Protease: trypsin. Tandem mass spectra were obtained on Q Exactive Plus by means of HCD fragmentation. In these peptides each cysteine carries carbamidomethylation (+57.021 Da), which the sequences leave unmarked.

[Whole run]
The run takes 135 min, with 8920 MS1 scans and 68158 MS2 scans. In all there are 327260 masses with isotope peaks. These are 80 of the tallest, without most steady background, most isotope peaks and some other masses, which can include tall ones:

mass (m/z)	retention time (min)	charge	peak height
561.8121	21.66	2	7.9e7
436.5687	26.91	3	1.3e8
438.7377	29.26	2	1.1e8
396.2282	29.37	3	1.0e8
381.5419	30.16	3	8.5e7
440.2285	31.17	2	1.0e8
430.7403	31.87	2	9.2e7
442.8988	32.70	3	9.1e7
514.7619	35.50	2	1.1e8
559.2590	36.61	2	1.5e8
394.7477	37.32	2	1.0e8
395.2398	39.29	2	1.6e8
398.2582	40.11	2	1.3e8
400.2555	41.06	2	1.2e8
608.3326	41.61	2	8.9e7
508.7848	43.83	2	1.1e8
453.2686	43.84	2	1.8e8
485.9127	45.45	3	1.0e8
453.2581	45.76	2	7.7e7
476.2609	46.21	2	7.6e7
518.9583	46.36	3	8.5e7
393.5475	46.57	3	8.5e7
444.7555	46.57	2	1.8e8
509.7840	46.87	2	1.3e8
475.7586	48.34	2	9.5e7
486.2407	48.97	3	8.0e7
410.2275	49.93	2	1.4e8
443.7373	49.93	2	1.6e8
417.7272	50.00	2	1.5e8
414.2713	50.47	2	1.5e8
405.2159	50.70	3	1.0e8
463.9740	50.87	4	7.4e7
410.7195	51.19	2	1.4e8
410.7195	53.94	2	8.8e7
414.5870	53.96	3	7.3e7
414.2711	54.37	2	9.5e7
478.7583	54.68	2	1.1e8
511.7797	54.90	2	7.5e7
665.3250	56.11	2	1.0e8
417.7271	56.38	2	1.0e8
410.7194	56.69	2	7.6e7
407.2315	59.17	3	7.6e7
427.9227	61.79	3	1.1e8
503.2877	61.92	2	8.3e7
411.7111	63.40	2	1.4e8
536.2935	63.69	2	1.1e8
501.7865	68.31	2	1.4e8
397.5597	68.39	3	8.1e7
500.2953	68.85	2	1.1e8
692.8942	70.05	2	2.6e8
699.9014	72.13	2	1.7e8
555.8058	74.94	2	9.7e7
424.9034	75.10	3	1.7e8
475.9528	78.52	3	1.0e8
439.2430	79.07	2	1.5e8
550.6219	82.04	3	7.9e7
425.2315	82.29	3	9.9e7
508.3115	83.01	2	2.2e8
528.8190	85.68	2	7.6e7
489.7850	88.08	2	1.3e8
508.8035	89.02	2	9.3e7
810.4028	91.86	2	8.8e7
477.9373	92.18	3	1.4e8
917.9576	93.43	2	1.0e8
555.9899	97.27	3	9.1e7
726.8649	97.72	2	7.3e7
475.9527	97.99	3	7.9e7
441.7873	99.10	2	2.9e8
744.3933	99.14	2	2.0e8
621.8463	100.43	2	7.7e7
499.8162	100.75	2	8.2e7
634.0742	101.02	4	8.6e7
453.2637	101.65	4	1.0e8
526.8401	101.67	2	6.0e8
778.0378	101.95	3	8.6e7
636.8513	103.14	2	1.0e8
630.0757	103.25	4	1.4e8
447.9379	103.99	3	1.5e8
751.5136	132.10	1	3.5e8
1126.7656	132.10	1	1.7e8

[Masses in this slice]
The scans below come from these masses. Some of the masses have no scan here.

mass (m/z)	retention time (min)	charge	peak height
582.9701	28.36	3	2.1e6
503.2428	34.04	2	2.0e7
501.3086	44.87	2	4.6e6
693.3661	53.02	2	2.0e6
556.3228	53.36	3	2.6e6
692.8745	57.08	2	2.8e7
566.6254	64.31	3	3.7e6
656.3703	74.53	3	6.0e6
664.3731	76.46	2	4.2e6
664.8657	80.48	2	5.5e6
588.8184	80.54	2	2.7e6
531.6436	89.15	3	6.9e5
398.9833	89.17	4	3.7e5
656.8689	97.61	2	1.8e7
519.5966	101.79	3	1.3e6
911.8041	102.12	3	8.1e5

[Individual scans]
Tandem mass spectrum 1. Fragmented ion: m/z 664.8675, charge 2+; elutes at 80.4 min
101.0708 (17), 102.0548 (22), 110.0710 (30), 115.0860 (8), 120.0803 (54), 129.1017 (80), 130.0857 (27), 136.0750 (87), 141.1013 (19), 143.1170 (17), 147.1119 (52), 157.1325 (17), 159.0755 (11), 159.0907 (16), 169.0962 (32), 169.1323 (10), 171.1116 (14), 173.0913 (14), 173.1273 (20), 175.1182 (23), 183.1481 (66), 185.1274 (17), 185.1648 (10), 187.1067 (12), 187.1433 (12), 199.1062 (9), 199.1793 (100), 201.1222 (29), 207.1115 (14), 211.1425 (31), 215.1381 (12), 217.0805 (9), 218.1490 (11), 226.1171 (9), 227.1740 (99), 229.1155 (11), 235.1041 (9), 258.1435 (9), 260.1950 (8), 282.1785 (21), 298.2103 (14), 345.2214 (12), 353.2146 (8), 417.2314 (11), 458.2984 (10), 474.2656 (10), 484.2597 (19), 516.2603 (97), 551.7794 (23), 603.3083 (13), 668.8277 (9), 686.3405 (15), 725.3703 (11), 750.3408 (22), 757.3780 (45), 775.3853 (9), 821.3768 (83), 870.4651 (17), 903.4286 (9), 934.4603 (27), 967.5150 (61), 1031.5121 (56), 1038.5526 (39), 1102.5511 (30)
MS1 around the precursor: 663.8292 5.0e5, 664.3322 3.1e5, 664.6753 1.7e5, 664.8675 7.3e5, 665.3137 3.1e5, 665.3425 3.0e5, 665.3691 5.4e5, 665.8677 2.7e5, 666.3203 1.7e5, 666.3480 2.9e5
Candidate: LIAPIAM(ox)EQ(deam)GLR
ID confidence: 99%
Labelled peaks:
102.05  E immonium
175.12  y1
199.18  a2
227.17  b2
282.18  int. IAP
298.21  b3
345.22  y3
353.21  int. APIA
474.27  y4
484.26  y9-CH4SO 2+
516.26  y9 2+
551.78  y10 2+
603.31  y5
686.34  y6-CH4SO
750.34  y6
757.38  y7-CH4SO
821.38  y7
870.47  y8-CH4SO
934.46  y8
967.52  y9-CH4SO
1031.51  y9
1038.55  y10-CH4SO
1102.55  y10

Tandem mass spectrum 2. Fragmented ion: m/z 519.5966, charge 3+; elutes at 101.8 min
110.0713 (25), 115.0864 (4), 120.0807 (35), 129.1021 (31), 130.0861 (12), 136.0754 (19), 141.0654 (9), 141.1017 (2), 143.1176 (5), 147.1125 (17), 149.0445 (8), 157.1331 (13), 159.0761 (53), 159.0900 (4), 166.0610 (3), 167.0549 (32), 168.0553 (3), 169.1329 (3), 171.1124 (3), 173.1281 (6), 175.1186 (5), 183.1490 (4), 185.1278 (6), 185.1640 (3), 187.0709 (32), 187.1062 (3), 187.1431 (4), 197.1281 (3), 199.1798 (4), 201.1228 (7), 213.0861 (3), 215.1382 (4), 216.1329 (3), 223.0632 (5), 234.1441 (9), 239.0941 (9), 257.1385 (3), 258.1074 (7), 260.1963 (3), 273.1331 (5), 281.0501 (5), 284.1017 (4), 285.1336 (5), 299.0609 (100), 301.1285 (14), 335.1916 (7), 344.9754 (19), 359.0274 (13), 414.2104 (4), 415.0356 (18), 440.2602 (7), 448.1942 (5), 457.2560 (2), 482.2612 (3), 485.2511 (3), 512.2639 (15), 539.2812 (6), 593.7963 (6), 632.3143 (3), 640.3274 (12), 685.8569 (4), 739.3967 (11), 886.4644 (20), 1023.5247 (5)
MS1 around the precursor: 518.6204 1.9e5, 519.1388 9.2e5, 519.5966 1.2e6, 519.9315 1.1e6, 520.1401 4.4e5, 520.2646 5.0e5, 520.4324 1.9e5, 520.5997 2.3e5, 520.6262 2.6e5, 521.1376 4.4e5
Candidate: DAAIYHFVTGFTSK
ID confidence: 99%
Labelled peaks:
110.07  H immonium
120.08  F immonium
129.10  y1-H2O
130.09  y1-NH3
136.08  Y immonium
147.11  y1
157.13  int. AI-CO
159.08  a2
173.13  int. VT-CO
185.13  int. AI
187.07  b2
201.12  int. VT
216.13  y2-H2O
234.14  y2
257.14  int. HF-CO
258.11  b3
273.13  int. YH-CO
285.13  int. HF
301.13  int. YH
335.19  y3
414.21  int. IYH
448.19  int. YHF
482.26  y4
485.25  int. AIYH
512.26  y9 2+
539.28  y5
593.80  y10 2+
640.33  y6
685.86  y12 2+
739.40  y7
886.46  y8
1023.52  y9

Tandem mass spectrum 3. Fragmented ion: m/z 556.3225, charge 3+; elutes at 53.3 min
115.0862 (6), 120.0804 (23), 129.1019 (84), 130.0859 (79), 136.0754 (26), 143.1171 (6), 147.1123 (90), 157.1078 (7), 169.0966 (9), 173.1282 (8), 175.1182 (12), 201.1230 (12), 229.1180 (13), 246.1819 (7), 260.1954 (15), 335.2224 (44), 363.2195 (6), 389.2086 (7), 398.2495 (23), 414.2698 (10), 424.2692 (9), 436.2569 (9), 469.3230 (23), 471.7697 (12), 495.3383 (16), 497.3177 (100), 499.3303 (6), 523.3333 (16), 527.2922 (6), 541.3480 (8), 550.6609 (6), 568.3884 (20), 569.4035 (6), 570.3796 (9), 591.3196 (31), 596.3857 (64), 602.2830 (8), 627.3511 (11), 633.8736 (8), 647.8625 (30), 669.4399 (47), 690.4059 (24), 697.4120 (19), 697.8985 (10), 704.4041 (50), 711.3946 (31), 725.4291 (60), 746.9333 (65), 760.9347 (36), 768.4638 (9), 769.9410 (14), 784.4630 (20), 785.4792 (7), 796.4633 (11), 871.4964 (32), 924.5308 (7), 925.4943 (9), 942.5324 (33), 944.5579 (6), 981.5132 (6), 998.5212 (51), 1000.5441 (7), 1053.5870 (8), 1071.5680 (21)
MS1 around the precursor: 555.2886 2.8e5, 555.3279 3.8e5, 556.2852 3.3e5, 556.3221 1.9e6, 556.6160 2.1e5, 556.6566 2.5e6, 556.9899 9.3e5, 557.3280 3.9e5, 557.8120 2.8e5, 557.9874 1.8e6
Candidate: RLGAVVEASDVRPAVK
ID confidence: 99%
Labelled peaks:
129.10  y1-H2O
130.09  y1-NH3
147.11  y1
169.10  int. PA
201.12  int. VE-CO
229.12  int. VE
246.18  y2
335.22  y6 2+
363.22  b7 2+
398.25  b4
414.27  y4
436.26  y8 2+
469.32  a5
471.77  y9 2+
497.32  b5
527.29  y10-H2O 2+
568.39  a6
596.39  b6
627.35  b12 2+
669.44  y6
711.39  b14 2+
725.43  b7
746.93  y15-H2O 2+
760.93  b15 2+
784.46  y7
796.46  b8
871.50  y8
924.53  y9-H2O
942.53  y9
998.52  b10
1071.57  y10

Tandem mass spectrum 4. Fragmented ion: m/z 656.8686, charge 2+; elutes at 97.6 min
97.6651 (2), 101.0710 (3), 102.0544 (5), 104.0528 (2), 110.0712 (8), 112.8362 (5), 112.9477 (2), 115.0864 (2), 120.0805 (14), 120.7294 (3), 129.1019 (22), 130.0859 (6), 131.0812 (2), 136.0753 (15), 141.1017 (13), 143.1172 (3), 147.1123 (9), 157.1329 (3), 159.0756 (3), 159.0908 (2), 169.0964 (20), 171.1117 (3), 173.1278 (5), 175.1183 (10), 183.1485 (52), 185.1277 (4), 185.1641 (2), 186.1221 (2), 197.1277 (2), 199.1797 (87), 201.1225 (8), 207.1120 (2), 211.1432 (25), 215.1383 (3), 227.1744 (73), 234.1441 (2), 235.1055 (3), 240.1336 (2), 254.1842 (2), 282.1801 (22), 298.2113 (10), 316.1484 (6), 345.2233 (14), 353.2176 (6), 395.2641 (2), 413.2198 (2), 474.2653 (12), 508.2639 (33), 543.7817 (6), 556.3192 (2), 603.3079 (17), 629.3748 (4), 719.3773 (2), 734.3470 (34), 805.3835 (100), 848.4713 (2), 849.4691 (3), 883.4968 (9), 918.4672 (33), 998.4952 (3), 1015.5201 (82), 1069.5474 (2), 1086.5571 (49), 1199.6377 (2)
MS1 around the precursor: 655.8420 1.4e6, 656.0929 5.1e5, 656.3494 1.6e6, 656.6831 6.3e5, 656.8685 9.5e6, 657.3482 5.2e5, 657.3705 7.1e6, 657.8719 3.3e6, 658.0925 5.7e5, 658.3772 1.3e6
Relative to scan 1, the neutral mass is about 16.00 Da lighter. Shared peaks include scan 1's b2, b3, y1, y3, y4 and y5. Shifted by that mass, divided by the ion's charge: that scan's y6 to 734.35, y7 to 805.38, y8 to 918.47, y9 to 1015.52, y9 2+ to 508.26.
Candidate: LIAPIAMEQ(deam)GLR
ID confidence: 99%
Labelled peaks:
102.05  E immonium
104.05  M immonium
141.10  int. AP-CO
143.12  int. GL-CO
157.13  int. IA-CO
169.10  int. AP
171.11  int. GL
175.12  y1
183.15  int. PI-CO
185.13  int. IA
199.18  a2
211.14  int. PI
227.17  b2
282.18  int. IAP
298.21  b3
345.22  y3
353.22  int. APIA
395.26  b4
413.22  int. PIAM
474.27  y4
508.26  y9 2+
543.78  y10 2+
603.31  y5
734.35  y6
805.38  y7
918.47  y8
998.50  y9-NH3
1015.52  y9
1086.56  y10
1199.64  y11

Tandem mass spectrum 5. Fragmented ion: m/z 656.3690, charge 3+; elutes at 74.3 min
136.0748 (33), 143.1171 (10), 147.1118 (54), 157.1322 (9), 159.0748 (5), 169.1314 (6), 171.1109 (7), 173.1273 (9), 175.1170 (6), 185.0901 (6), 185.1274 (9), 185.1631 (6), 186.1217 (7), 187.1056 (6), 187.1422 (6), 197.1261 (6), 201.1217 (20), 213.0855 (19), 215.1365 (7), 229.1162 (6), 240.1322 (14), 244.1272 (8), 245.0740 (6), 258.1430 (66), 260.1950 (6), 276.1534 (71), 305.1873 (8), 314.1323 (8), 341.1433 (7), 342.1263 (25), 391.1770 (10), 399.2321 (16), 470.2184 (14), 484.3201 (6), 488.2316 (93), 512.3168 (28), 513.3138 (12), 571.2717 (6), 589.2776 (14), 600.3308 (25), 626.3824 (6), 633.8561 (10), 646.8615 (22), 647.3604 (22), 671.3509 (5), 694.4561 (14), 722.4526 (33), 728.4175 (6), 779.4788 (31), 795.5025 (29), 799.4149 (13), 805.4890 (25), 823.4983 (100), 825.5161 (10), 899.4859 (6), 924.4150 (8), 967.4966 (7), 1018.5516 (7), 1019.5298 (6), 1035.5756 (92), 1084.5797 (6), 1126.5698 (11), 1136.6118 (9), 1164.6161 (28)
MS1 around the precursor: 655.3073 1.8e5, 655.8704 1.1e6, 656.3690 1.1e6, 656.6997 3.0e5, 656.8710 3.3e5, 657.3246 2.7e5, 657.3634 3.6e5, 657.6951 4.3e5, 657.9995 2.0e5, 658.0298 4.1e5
Candidate: KGDIVLAGEGADIKPGN(deam)ALK
ID confidence: 55%
Labelled peaks:
147.11  y1
186.12  b2
260.20  y2
305.19  b6-NH3 2+
600.33  y6
626.38  b6
671.35  y14 2+
728.42  y7
1084.58  y11
1126.57  b12

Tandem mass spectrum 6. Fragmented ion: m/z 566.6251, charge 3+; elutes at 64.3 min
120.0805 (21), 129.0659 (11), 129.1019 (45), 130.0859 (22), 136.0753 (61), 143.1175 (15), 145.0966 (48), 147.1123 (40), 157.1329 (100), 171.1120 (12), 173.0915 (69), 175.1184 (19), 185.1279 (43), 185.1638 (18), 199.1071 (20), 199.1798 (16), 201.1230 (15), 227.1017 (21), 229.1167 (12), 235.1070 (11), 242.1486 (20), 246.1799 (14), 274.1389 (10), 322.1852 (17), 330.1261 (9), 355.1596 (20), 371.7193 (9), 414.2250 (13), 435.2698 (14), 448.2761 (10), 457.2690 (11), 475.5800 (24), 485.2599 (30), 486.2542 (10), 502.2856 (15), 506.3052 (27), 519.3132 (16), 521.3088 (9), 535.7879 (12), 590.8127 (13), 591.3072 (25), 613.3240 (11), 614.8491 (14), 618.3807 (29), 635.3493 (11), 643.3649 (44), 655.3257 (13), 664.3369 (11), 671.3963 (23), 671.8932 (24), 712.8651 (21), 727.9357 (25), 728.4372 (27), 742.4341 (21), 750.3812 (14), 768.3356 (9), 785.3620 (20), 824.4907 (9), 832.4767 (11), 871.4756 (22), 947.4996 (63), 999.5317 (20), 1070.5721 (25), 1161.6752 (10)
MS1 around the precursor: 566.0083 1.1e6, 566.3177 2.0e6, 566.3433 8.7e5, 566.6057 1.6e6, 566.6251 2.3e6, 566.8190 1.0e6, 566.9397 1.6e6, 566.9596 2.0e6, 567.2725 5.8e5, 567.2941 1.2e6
Candidate: TATPEQAQEVHAFIR
ID confidence: 99%
Labelled peaks:
120.08  F immonium
145.10  a2
173.09  b2
175.12  y1
274.14  b3
322.19  y5 2+
355.16  int. PEQ
371.72  y6 2+
435.27  y3
475.58  y12 3+
506.31  y4
535.79  y9 2+
590.81  y10-H2O 2+
591.31  y10-NH3 2+
643.36  y5
664.34  y11 2+
712.87  y12 2+
742.43  y6
871.48  y7
999.53  y8
1070.57  y9

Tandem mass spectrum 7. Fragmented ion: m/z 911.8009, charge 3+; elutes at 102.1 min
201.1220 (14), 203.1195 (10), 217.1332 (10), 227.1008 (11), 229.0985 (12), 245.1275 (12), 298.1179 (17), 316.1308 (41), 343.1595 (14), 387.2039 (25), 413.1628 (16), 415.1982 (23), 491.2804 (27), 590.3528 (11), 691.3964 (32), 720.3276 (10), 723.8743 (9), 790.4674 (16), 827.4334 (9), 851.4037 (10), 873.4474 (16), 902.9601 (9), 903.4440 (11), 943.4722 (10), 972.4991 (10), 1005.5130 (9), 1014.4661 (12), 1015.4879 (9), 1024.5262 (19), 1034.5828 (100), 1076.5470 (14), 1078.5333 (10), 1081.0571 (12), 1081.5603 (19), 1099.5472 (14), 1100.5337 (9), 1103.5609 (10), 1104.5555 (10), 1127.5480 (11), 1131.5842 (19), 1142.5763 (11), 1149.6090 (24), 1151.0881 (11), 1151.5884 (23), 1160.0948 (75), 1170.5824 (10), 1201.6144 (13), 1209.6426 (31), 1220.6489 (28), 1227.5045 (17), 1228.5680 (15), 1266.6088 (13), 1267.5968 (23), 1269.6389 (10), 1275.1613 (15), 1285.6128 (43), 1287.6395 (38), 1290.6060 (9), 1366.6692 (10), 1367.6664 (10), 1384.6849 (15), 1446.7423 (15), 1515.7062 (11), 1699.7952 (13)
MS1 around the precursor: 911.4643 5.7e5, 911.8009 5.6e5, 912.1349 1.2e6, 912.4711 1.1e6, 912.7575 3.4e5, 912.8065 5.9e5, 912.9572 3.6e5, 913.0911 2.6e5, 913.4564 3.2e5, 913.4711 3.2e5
Candidate: SPMVGTLYRAPNPEADPFVTVGSTVK
ID confidence: 99%
Labelled peaks:
201.12  int. VT
217.13  int. PF-CO
227.10  int. PE
229.10  int. PM
245.13  int. PF
298.12  b3-H2O
316.13  b3
387.20  a4
413.16  int. PEAD
415.20  b4
491.28  y5
590.35  y6
691.40  y7
723.87  y14 2+
790.47  y8
1005.51  b9
1024.53  y19 2+
1034.58  y10
1076.55  b10
1081.06  y20 2+
1081.56  y20 2+ 13C
1131.58  y21 2+
1149.61  y11
1151.09  y22-H2O 2+
1151.59  y22-NH3 2+
1160.09  y22 2+
1209.64  y23 2+
1220.65  y12
1269.64  b12-H2O
1275.16  y24 2+
1285.61  b25-NH3 2+
1287.64  b12
1366.67  b13-H2O
1367.67  b13-NH3
1384.68  b13
1446.74  y14
1699.80  b16

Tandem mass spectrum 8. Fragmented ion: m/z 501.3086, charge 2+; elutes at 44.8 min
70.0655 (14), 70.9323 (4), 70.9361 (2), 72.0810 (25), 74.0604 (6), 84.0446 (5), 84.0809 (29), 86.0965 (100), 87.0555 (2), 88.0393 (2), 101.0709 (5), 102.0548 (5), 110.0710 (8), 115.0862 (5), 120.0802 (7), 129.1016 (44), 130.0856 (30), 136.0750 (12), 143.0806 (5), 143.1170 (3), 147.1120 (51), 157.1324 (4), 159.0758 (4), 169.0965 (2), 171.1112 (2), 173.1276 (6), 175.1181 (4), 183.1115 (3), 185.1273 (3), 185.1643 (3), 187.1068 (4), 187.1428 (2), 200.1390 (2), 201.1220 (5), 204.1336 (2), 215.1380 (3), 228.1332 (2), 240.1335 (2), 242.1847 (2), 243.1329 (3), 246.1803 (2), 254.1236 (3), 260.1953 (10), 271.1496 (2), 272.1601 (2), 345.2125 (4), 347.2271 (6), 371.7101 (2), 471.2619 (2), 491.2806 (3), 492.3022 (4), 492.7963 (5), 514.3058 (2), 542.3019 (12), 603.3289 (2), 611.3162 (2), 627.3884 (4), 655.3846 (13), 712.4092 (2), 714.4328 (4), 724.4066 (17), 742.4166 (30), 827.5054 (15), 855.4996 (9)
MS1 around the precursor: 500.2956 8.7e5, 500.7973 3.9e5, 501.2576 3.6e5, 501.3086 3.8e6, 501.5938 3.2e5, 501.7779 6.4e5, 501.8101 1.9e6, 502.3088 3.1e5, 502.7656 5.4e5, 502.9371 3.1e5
Candidate: NRSIALSIK
ID confidence: 99%
Labelled peaks:
84.08  K-NH3 immonium
86.10  L/I immonium
87.06  a1
129.10  y1-H2O
130.09  y1-NH3
147.11  y1
157.13  int. IA-CO
173.13  int. SI-CO
183.11  int. SI-H2O
185.13  int. IA
201.12  int. SI
242.18  y2-H2O
254.12  b2-NH3
260.20  y2
271.15  b2
272.16  int. SIA
347.23  y3
371.71  b7 2+
471.26  b4
492.30  prec-H2O 2+
492.80  prec-NH3 2+
514.31  a5
542.30  b5
627.39  a6
655.38  b6
714.43  y7-NH3
724.41  b7-H2O
742.42  b7
827.51  a8
855.50  b8

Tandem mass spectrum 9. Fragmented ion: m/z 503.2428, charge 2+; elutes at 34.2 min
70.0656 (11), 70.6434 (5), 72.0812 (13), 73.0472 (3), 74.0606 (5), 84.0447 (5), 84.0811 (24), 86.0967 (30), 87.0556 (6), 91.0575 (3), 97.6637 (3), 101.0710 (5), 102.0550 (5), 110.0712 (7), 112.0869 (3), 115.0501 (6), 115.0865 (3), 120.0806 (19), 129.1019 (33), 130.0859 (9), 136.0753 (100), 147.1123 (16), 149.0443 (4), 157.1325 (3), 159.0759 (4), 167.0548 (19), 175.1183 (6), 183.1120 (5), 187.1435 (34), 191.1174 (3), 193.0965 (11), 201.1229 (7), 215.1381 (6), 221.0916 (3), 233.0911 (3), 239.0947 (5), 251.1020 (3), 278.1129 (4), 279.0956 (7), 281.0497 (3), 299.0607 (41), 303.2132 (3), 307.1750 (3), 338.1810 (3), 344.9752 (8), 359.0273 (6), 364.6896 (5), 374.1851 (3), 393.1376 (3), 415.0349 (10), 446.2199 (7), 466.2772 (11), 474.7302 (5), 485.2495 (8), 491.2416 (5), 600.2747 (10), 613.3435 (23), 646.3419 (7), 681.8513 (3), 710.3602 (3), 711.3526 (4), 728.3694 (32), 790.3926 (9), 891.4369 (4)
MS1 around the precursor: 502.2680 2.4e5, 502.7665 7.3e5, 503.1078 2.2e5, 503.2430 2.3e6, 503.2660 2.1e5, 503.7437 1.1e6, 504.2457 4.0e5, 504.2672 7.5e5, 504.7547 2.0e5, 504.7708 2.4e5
Candidate: GGYDFYRK
ID confidence: 99%
Labelled peaks:
84.08  K-NH3 immonium
87.06  a2
112.09  R-NH3 immonium
115.05  b2
120.08  F immonium
129.10  y1-H2O
130.09  y1-NH3
136.08  Y immonium
147.11  y1
278.11  b3
303.21  y2
307.18  y4 2+
364.69  y5 2+
393.14  b4
446.22  y6 2+
466.28  y3
474.73  y7 2+
613.34  y4
710.36  y5-H2O
728.37  y5
891.44  y6

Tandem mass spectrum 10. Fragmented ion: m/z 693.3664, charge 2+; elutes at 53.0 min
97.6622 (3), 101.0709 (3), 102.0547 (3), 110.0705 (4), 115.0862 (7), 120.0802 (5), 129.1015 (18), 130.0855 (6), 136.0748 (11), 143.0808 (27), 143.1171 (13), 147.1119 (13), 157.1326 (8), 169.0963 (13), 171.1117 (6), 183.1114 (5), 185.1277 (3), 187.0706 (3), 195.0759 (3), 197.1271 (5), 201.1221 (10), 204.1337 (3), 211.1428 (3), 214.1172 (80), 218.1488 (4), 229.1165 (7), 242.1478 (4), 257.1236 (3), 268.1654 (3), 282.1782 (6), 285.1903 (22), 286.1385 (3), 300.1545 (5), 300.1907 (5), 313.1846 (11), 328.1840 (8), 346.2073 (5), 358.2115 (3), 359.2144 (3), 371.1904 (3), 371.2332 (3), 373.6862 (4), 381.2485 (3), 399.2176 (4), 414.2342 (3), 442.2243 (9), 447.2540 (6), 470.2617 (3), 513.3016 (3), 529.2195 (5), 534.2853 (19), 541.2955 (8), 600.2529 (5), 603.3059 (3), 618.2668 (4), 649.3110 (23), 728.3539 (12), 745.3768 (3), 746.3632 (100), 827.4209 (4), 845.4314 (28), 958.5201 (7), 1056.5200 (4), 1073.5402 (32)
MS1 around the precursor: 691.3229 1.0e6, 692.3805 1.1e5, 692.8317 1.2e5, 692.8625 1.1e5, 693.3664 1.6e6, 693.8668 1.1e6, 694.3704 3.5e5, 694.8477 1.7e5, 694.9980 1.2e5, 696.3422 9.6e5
Candidate: AAAVN(deam)IVPN(deam)STGAAK
ID confidence: 99%
Labelled peaks:
115.09  a2
129.10  y1-H2O
130.09  y1-NH3
143.08  b2
143.12  int. AV-CO
147.11  y1
171.11  int. AV
197.13  int. VP
201.12  y2-NH3
214.12  b3
218.15  y2
229.12  int. N(deam)I
242.15  int. AAV
285.19  a4
286.14  int. AVN(deam)
313.18  b4
328.18  int. VN(deam)I
346.21  y4
373.69  y8 2+
447.25  y5
513.30  a6
529.22  int. PN(deam)STGA
534.29  y6
541.30  b6
649.31  y7
728.35  y8-H2O
746.36  y8
827.42  y9-H2O
845.43  y9
958.52  y10
1056.52  y11-NH3
1073.54  y11

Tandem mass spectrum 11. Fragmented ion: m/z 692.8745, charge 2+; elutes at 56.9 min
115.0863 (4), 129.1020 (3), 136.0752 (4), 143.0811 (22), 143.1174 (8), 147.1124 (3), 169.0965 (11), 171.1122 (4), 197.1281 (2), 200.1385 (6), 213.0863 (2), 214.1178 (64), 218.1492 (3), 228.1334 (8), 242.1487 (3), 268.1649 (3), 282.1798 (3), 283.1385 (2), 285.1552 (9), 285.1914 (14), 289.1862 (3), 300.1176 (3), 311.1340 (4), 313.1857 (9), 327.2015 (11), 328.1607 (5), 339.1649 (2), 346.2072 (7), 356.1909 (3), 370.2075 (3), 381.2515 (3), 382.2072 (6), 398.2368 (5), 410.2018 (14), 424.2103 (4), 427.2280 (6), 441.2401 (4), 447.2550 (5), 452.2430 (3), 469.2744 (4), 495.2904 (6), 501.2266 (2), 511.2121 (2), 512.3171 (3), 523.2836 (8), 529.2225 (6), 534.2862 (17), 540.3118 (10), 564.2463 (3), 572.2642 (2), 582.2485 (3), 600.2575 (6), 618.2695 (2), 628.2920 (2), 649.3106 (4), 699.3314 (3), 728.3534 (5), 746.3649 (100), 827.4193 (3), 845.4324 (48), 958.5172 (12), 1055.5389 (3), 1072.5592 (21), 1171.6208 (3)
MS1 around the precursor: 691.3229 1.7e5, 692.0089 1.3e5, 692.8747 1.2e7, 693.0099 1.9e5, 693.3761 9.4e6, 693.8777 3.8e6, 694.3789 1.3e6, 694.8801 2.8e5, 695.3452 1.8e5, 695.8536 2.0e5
Against scan 10, this peptide measures about 0.98 Da lighter. The peaks in common include scan 10's y2, y4, y5, y6, y7, y8, y9 and y10. Moved by the same mass: scan 10's b6 to 540.31, y11 to 1072.56.
Candidate: AAAVNIVPN(deam)STGAAK
ID confidence: 99%
Labelled peaks:
115.09  a2
129.10  y1-H2O
143.08  b2
143.12  int. AV-CO
147.11  y1
171.11  int. AV
197.13  int. VP
200.14  y2-H2O
213.09  int. PN(deam)
214.12  b3
218.15  y2
228.13  int. NI
242.15  int. AAV
285.16  int. AVN
285.19  a4
289.19  y3
300.12  int. PN(deam)S
313.19  b4
327.20  int. VNI
346.21  y4
356.19  int. AAVN
398.24  int. AVNI
410.20  b5-NH3
427.23  b5
447.26  y5
512.32  a6
523.28  b6-NH3
529.22  int. PN(deam)STGA
534.29  y6
540.31  b6
649.31  y7
728.35  y8-H2O
746.36  y8
827.42  y9-H2O
845.43  y9
958.52  y10
1055.54  y11-NH3
1072.56  y11
1171.62  y12

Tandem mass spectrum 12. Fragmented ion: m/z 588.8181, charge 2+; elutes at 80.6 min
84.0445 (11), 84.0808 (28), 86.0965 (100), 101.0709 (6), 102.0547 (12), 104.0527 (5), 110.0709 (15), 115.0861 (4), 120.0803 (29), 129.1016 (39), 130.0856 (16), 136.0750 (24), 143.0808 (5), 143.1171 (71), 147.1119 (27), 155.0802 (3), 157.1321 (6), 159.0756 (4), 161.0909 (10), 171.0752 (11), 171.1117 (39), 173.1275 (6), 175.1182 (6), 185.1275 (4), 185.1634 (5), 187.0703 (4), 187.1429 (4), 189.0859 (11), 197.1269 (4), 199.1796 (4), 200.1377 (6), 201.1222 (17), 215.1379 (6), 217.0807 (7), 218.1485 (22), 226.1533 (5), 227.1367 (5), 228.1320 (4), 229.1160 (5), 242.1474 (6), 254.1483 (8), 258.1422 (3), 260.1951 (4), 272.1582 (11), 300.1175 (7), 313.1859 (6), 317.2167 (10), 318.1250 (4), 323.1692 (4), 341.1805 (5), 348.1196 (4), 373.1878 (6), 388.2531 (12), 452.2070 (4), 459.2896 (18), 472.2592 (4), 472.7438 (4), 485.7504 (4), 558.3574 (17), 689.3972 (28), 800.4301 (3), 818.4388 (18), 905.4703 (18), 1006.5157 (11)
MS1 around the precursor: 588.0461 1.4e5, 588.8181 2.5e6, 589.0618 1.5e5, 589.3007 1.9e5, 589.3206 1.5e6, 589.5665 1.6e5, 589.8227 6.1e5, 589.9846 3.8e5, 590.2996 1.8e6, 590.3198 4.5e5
Candidate: GLTSEMVAAVAK
ID confidence: 99%
Labelled peaks:
84.04  E-H2O immonium
84.08  K-NH3 immonium
86.10  L/I immonium
102.05  E immonium
104.05  M immonium
115.09  int. AA-CO
129.10  y1-H2O
130.09  y1-NH3
143.08  int. AA
143.12  a2
147.11  y1
161.09  int. TS-CO
171.08  int. TS-H2O
171.11  b2
187.14  int. LT-CO
189.09  int. TS
197.13  int. LT-H2O
200.14  y2-H2O
201.12  y2-NH3
215.14  int. LT
217.08  int. SE
218.15  y2
242.15  int. VAA
254.15  b3-H2O
272.16  b3
300.12  int. TSE-H2O
313.19  int. AAVA
317.22  y3
318.13  int. TSE
341.18  b4-H2O
348.12  int. SEM
373.19  int. MVAA
388.25  y4
459.29  y5
558.36  y6
689.40  y7
800.43  y8-H2O
818.44  y8
905.47  y9
1006.52  y10

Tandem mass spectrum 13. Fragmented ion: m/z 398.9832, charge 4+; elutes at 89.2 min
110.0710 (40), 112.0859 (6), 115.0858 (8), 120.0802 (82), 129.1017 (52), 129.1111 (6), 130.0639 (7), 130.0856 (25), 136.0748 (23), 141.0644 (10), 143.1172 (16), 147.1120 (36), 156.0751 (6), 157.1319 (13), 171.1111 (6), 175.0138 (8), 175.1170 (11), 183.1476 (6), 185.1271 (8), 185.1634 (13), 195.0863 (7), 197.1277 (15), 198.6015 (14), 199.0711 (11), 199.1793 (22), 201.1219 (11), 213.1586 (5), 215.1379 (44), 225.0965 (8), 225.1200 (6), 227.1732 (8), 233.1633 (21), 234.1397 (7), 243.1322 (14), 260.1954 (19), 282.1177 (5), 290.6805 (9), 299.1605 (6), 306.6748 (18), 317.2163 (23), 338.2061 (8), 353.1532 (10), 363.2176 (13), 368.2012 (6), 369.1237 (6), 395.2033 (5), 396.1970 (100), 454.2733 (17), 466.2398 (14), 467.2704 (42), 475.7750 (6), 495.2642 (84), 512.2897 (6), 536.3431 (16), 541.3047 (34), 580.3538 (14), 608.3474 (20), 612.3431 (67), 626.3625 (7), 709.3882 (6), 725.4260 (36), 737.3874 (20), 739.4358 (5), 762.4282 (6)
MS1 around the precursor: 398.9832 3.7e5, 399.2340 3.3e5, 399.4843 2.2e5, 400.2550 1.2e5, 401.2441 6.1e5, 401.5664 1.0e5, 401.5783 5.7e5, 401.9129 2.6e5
Candidate: EGARVIELLASHGLK
ID confidence: 99%
Labelled peaks:
110.07  H immonium
112.09  R-NH3 immonium
129.10  y1-H2O
129.11  R immonium
130.09  y1-NH3
143.12  int. GL-CO
147.11  y1
157.13  int. LA-CO
171.11  int. GL
185.13  int. LA
185.16  int. VI-CO
195.09  int. HG
198.60  b4-H2O 2+
199.18  int. LL-CO
213.16  int. VI
215.14  int. IE-CO
225.10  int. SH
225.12  int. IE-H2O
227.17  int. LL
243.13  int. IE
260.20  y2
282.12  int. SHG
306.67  y6 2+
317.22  y3
353.15  int. ASHG
363.22  y7 2+
395.20  int. SHGL
396.20  b4-H2O
454.27  y4
495.26  b5-H2O
541.30  y5
608.35  b6-H2O
612.34  y6
626.36  b6
725.43  y7
737.39  b7-H2O

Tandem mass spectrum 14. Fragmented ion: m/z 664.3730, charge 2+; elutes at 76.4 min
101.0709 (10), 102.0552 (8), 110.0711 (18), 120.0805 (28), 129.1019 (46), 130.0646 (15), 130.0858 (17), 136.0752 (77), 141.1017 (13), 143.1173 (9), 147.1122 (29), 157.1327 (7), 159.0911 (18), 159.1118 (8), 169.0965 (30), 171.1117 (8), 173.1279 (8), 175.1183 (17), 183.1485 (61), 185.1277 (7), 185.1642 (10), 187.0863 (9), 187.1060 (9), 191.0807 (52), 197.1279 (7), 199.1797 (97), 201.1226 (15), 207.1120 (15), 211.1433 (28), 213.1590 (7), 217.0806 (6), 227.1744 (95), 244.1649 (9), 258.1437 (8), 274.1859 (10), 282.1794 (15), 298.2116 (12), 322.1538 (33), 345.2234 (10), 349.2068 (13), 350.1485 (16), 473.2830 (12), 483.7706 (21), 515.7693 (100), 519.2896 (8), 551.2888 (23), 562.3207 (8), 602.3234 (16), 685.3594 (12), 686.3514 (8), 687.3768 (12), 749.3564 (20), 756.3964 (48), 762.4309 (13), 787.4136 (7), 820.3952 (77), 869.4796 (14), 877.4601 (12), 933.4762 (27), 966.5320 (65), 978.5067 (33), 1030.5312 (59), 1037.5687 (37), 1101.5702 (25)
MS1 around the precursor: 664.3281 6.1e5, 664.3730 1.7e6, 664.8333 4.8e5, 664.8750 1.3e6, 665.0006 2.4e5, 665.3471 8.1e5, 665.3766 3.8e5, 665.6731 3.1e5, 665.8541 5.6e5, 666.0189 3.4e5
Compared with scan 1, this peptide measures about 0.99 Da lighter. Shared peaks include that scan's b2, b3, y1 and y3. Shifted by that mass: scan 1's y4 to 473.28, y5 to 602.32, y6 to 749.36, y7 to 820.40, y8 to 933.48.
Candidate: LIAPIAM(ox)EQGLR
ID confidence: 99%
Labelled peaks:
101.07  Q immonium
102.06  E immonium
175.12  y1
199.18  a2
227.17  b2
282.18  int. IAP
298.21  b3
345.22  y3
473.28  y4
483.77  y9-CH4SO 2+
515.77  y9 2+
519.29  y10-CH4SO 2+
551.29  y10 2+
602.32  y5
685.36  y6-CH4SO
749.36  y6
756.40  y7-CH4SO
820.40  y7
869.48  y8-CH4SO
933.48  y8
966.53  y9-CH4SO
1030.53  y9
1037.57  y10-CH4SO
1101.57  y10

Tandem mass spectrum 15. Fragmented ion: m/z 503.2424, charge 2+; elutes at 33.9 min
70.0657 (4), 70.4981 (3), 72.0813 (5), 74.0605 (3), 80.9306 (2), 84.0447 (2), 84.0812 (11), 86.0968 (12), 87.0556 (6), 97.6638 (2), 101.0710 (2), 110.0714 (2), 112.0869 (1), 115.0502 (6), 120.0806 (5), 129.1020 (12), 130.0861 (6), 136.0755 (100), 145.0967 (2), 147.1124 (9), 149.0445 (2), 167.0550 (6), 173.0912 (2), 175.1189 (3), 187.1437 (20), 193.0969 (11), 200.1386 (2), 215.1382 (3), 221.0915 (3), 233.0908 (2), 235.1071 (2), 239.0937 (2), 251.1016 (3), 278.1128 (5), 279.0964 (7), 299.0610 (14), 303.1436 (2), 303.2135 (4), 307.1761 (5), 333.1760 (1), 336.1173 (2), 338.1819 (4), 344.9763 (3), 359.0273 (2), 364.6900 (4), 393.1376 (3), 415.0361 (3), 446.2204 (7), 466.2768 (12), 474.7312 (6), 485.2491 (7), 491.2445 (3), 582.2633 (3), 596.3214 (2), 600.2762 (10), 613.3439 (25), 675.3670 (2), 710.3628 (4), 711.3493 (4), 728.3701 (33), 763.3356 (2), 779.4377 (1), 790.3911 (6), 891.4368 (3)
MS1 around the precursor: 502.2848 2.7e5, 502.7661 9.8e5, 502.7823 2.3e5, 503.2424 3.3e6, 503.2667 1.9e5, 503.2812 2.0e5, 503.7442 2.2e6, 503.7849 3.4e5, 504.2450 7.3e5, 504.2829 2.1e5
The same precursor as scan 9 and at about the same time. Shared peaks include that scan's y3, y4, y4 2+, y5, y5 2+, y6, y6 2+ and y7 2+.
Candidate: GGYDFYRK
ID confidence: 99%
Labelled peaks:
84.08  K-NH3 immonium
87.06  a2
112.09  R-NH3 immonium
115.05  b2
120.08  F immonium
129.10  y1-H2O
130.09  y1-NH3
136.08  Y immonium
147.11  y1
193.10  int. GY-CO
221.09  int. GY
251.10  int. YD-CO
278.11  b3
279.10  int. YD
303.21  y2
307.18  y4 2+
336.12  int. GYD
364.69  y5 2+
393.14  b4
446.22  y6 2+
466.28  y3
474.73  y7 2+
582.26  int. DFYR
596.32  y4-NH3
613.34  y4
710.36  y5-H2O
711.35  y5-NH3
728.37  y5
891.44  y6
Probably co-isolated: TIDAIGTGEK/2 at m/z 502.77, with b2 215.14, y3 333.18, y5 491.24, y7 675.37, y8 790.39

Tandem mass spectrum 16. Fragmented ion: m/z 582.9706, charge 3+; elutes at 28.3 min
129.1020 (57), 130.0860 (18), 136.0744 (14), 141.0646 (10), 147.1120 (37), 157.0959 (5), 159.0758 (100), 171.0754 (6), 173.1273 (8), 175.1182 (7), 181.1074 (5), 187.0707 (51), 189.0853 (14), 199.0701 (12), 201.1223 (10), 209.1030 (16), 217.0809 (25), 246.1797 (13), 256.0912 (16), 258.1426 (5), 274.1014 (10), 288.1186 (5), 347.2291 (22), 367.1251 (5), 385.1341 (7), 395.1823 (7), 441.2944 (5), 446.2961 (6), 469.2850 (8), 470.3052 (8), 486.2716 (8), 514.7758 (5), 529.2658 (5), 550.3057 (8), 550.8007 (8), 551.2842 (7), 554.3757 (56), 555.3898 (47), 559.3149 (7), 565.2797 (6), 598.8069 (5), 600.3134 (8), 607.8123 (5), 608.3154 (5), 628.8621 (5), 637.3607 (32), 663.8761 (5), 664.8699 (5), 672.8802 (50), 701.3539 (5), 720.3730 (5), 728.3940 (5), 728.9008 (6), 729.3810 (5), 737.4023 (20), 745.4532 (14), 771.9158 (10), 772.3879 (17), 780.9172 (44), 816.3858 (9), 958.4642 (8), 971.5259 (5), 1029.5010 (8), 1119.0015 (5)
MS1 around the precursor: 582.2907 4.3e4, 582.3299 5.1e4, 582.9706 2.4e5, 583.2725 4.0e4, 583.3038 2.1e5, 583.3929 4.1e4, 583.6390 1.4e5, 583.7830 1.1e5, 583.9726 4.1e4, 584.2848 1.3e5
Candidate: DASEAGVTRN(deam)GNKVTVK
ID confidence: 95%
Labelled peaks:
129.10  y1-H2O
130.09  y1-NH3
147.11  y1
157.10  int. GV
159.08  a2
173.13  int. VT-CO
187.07  b2
189.09  int. SE-CO
199.07  int. SE-H2O
201.12  int. VT
217.08  int. SE
246.18  y2
256.09  b3-H2O
258.14  int. GVT
274.10  b3
288.12  int. ASE
347.23  y3
385.13  b4-H2O
446.30  y4
550.31  y10-H2O 2+
550.80  y10-NH3 2+
559.31  y10 2+
637.36  y12 2+
663.88  y13-H2O 2+
672.88  y13 2+
728.39  y14-H2O 2+
728.90  y14-H2O 2+ 13C
737.40  y14 2+
745.45  y7
771.92  y15-H2O 2+
780.92  y15 2+

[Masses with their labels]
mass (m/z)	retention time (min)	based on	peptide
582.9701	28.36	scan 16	DASEAGVTRN(deam)GNKVTVK
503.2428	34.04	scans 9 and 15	GGYDFYRK
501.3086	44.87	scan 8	NRSIALSIK
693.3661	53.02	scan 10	AAAVN(deam)IVPN(deam)STGAAK
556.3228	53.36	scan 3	RLGAVVEASDVRPAVK
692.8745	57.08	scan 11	AAAVNIVPN(deam)STGAAK
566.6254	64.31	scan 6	TATPEQAQEVHAFIR
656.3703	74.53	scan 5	KGDIVLAGEGADIKPGN(deam)ALK (uncertain)
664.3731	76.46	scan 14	LIAPIAM(ox)EQGLR
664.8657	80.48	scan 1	LIAPIAM(ox)EQ(deam)GLR
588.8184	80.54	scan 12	GLTSEMVAAVAK
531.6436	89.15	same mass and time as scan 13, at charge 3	EGARVIELLASHGLK
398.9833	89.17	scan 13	EGARVIELLASHGLK
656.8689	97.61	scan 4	LIAPIAMEQ(deam)GLR
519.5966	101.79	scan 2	DAAIYHFVTGFTSK
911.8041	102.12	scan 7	SPMVGTLYRAPNPEADPFVTVGSTVK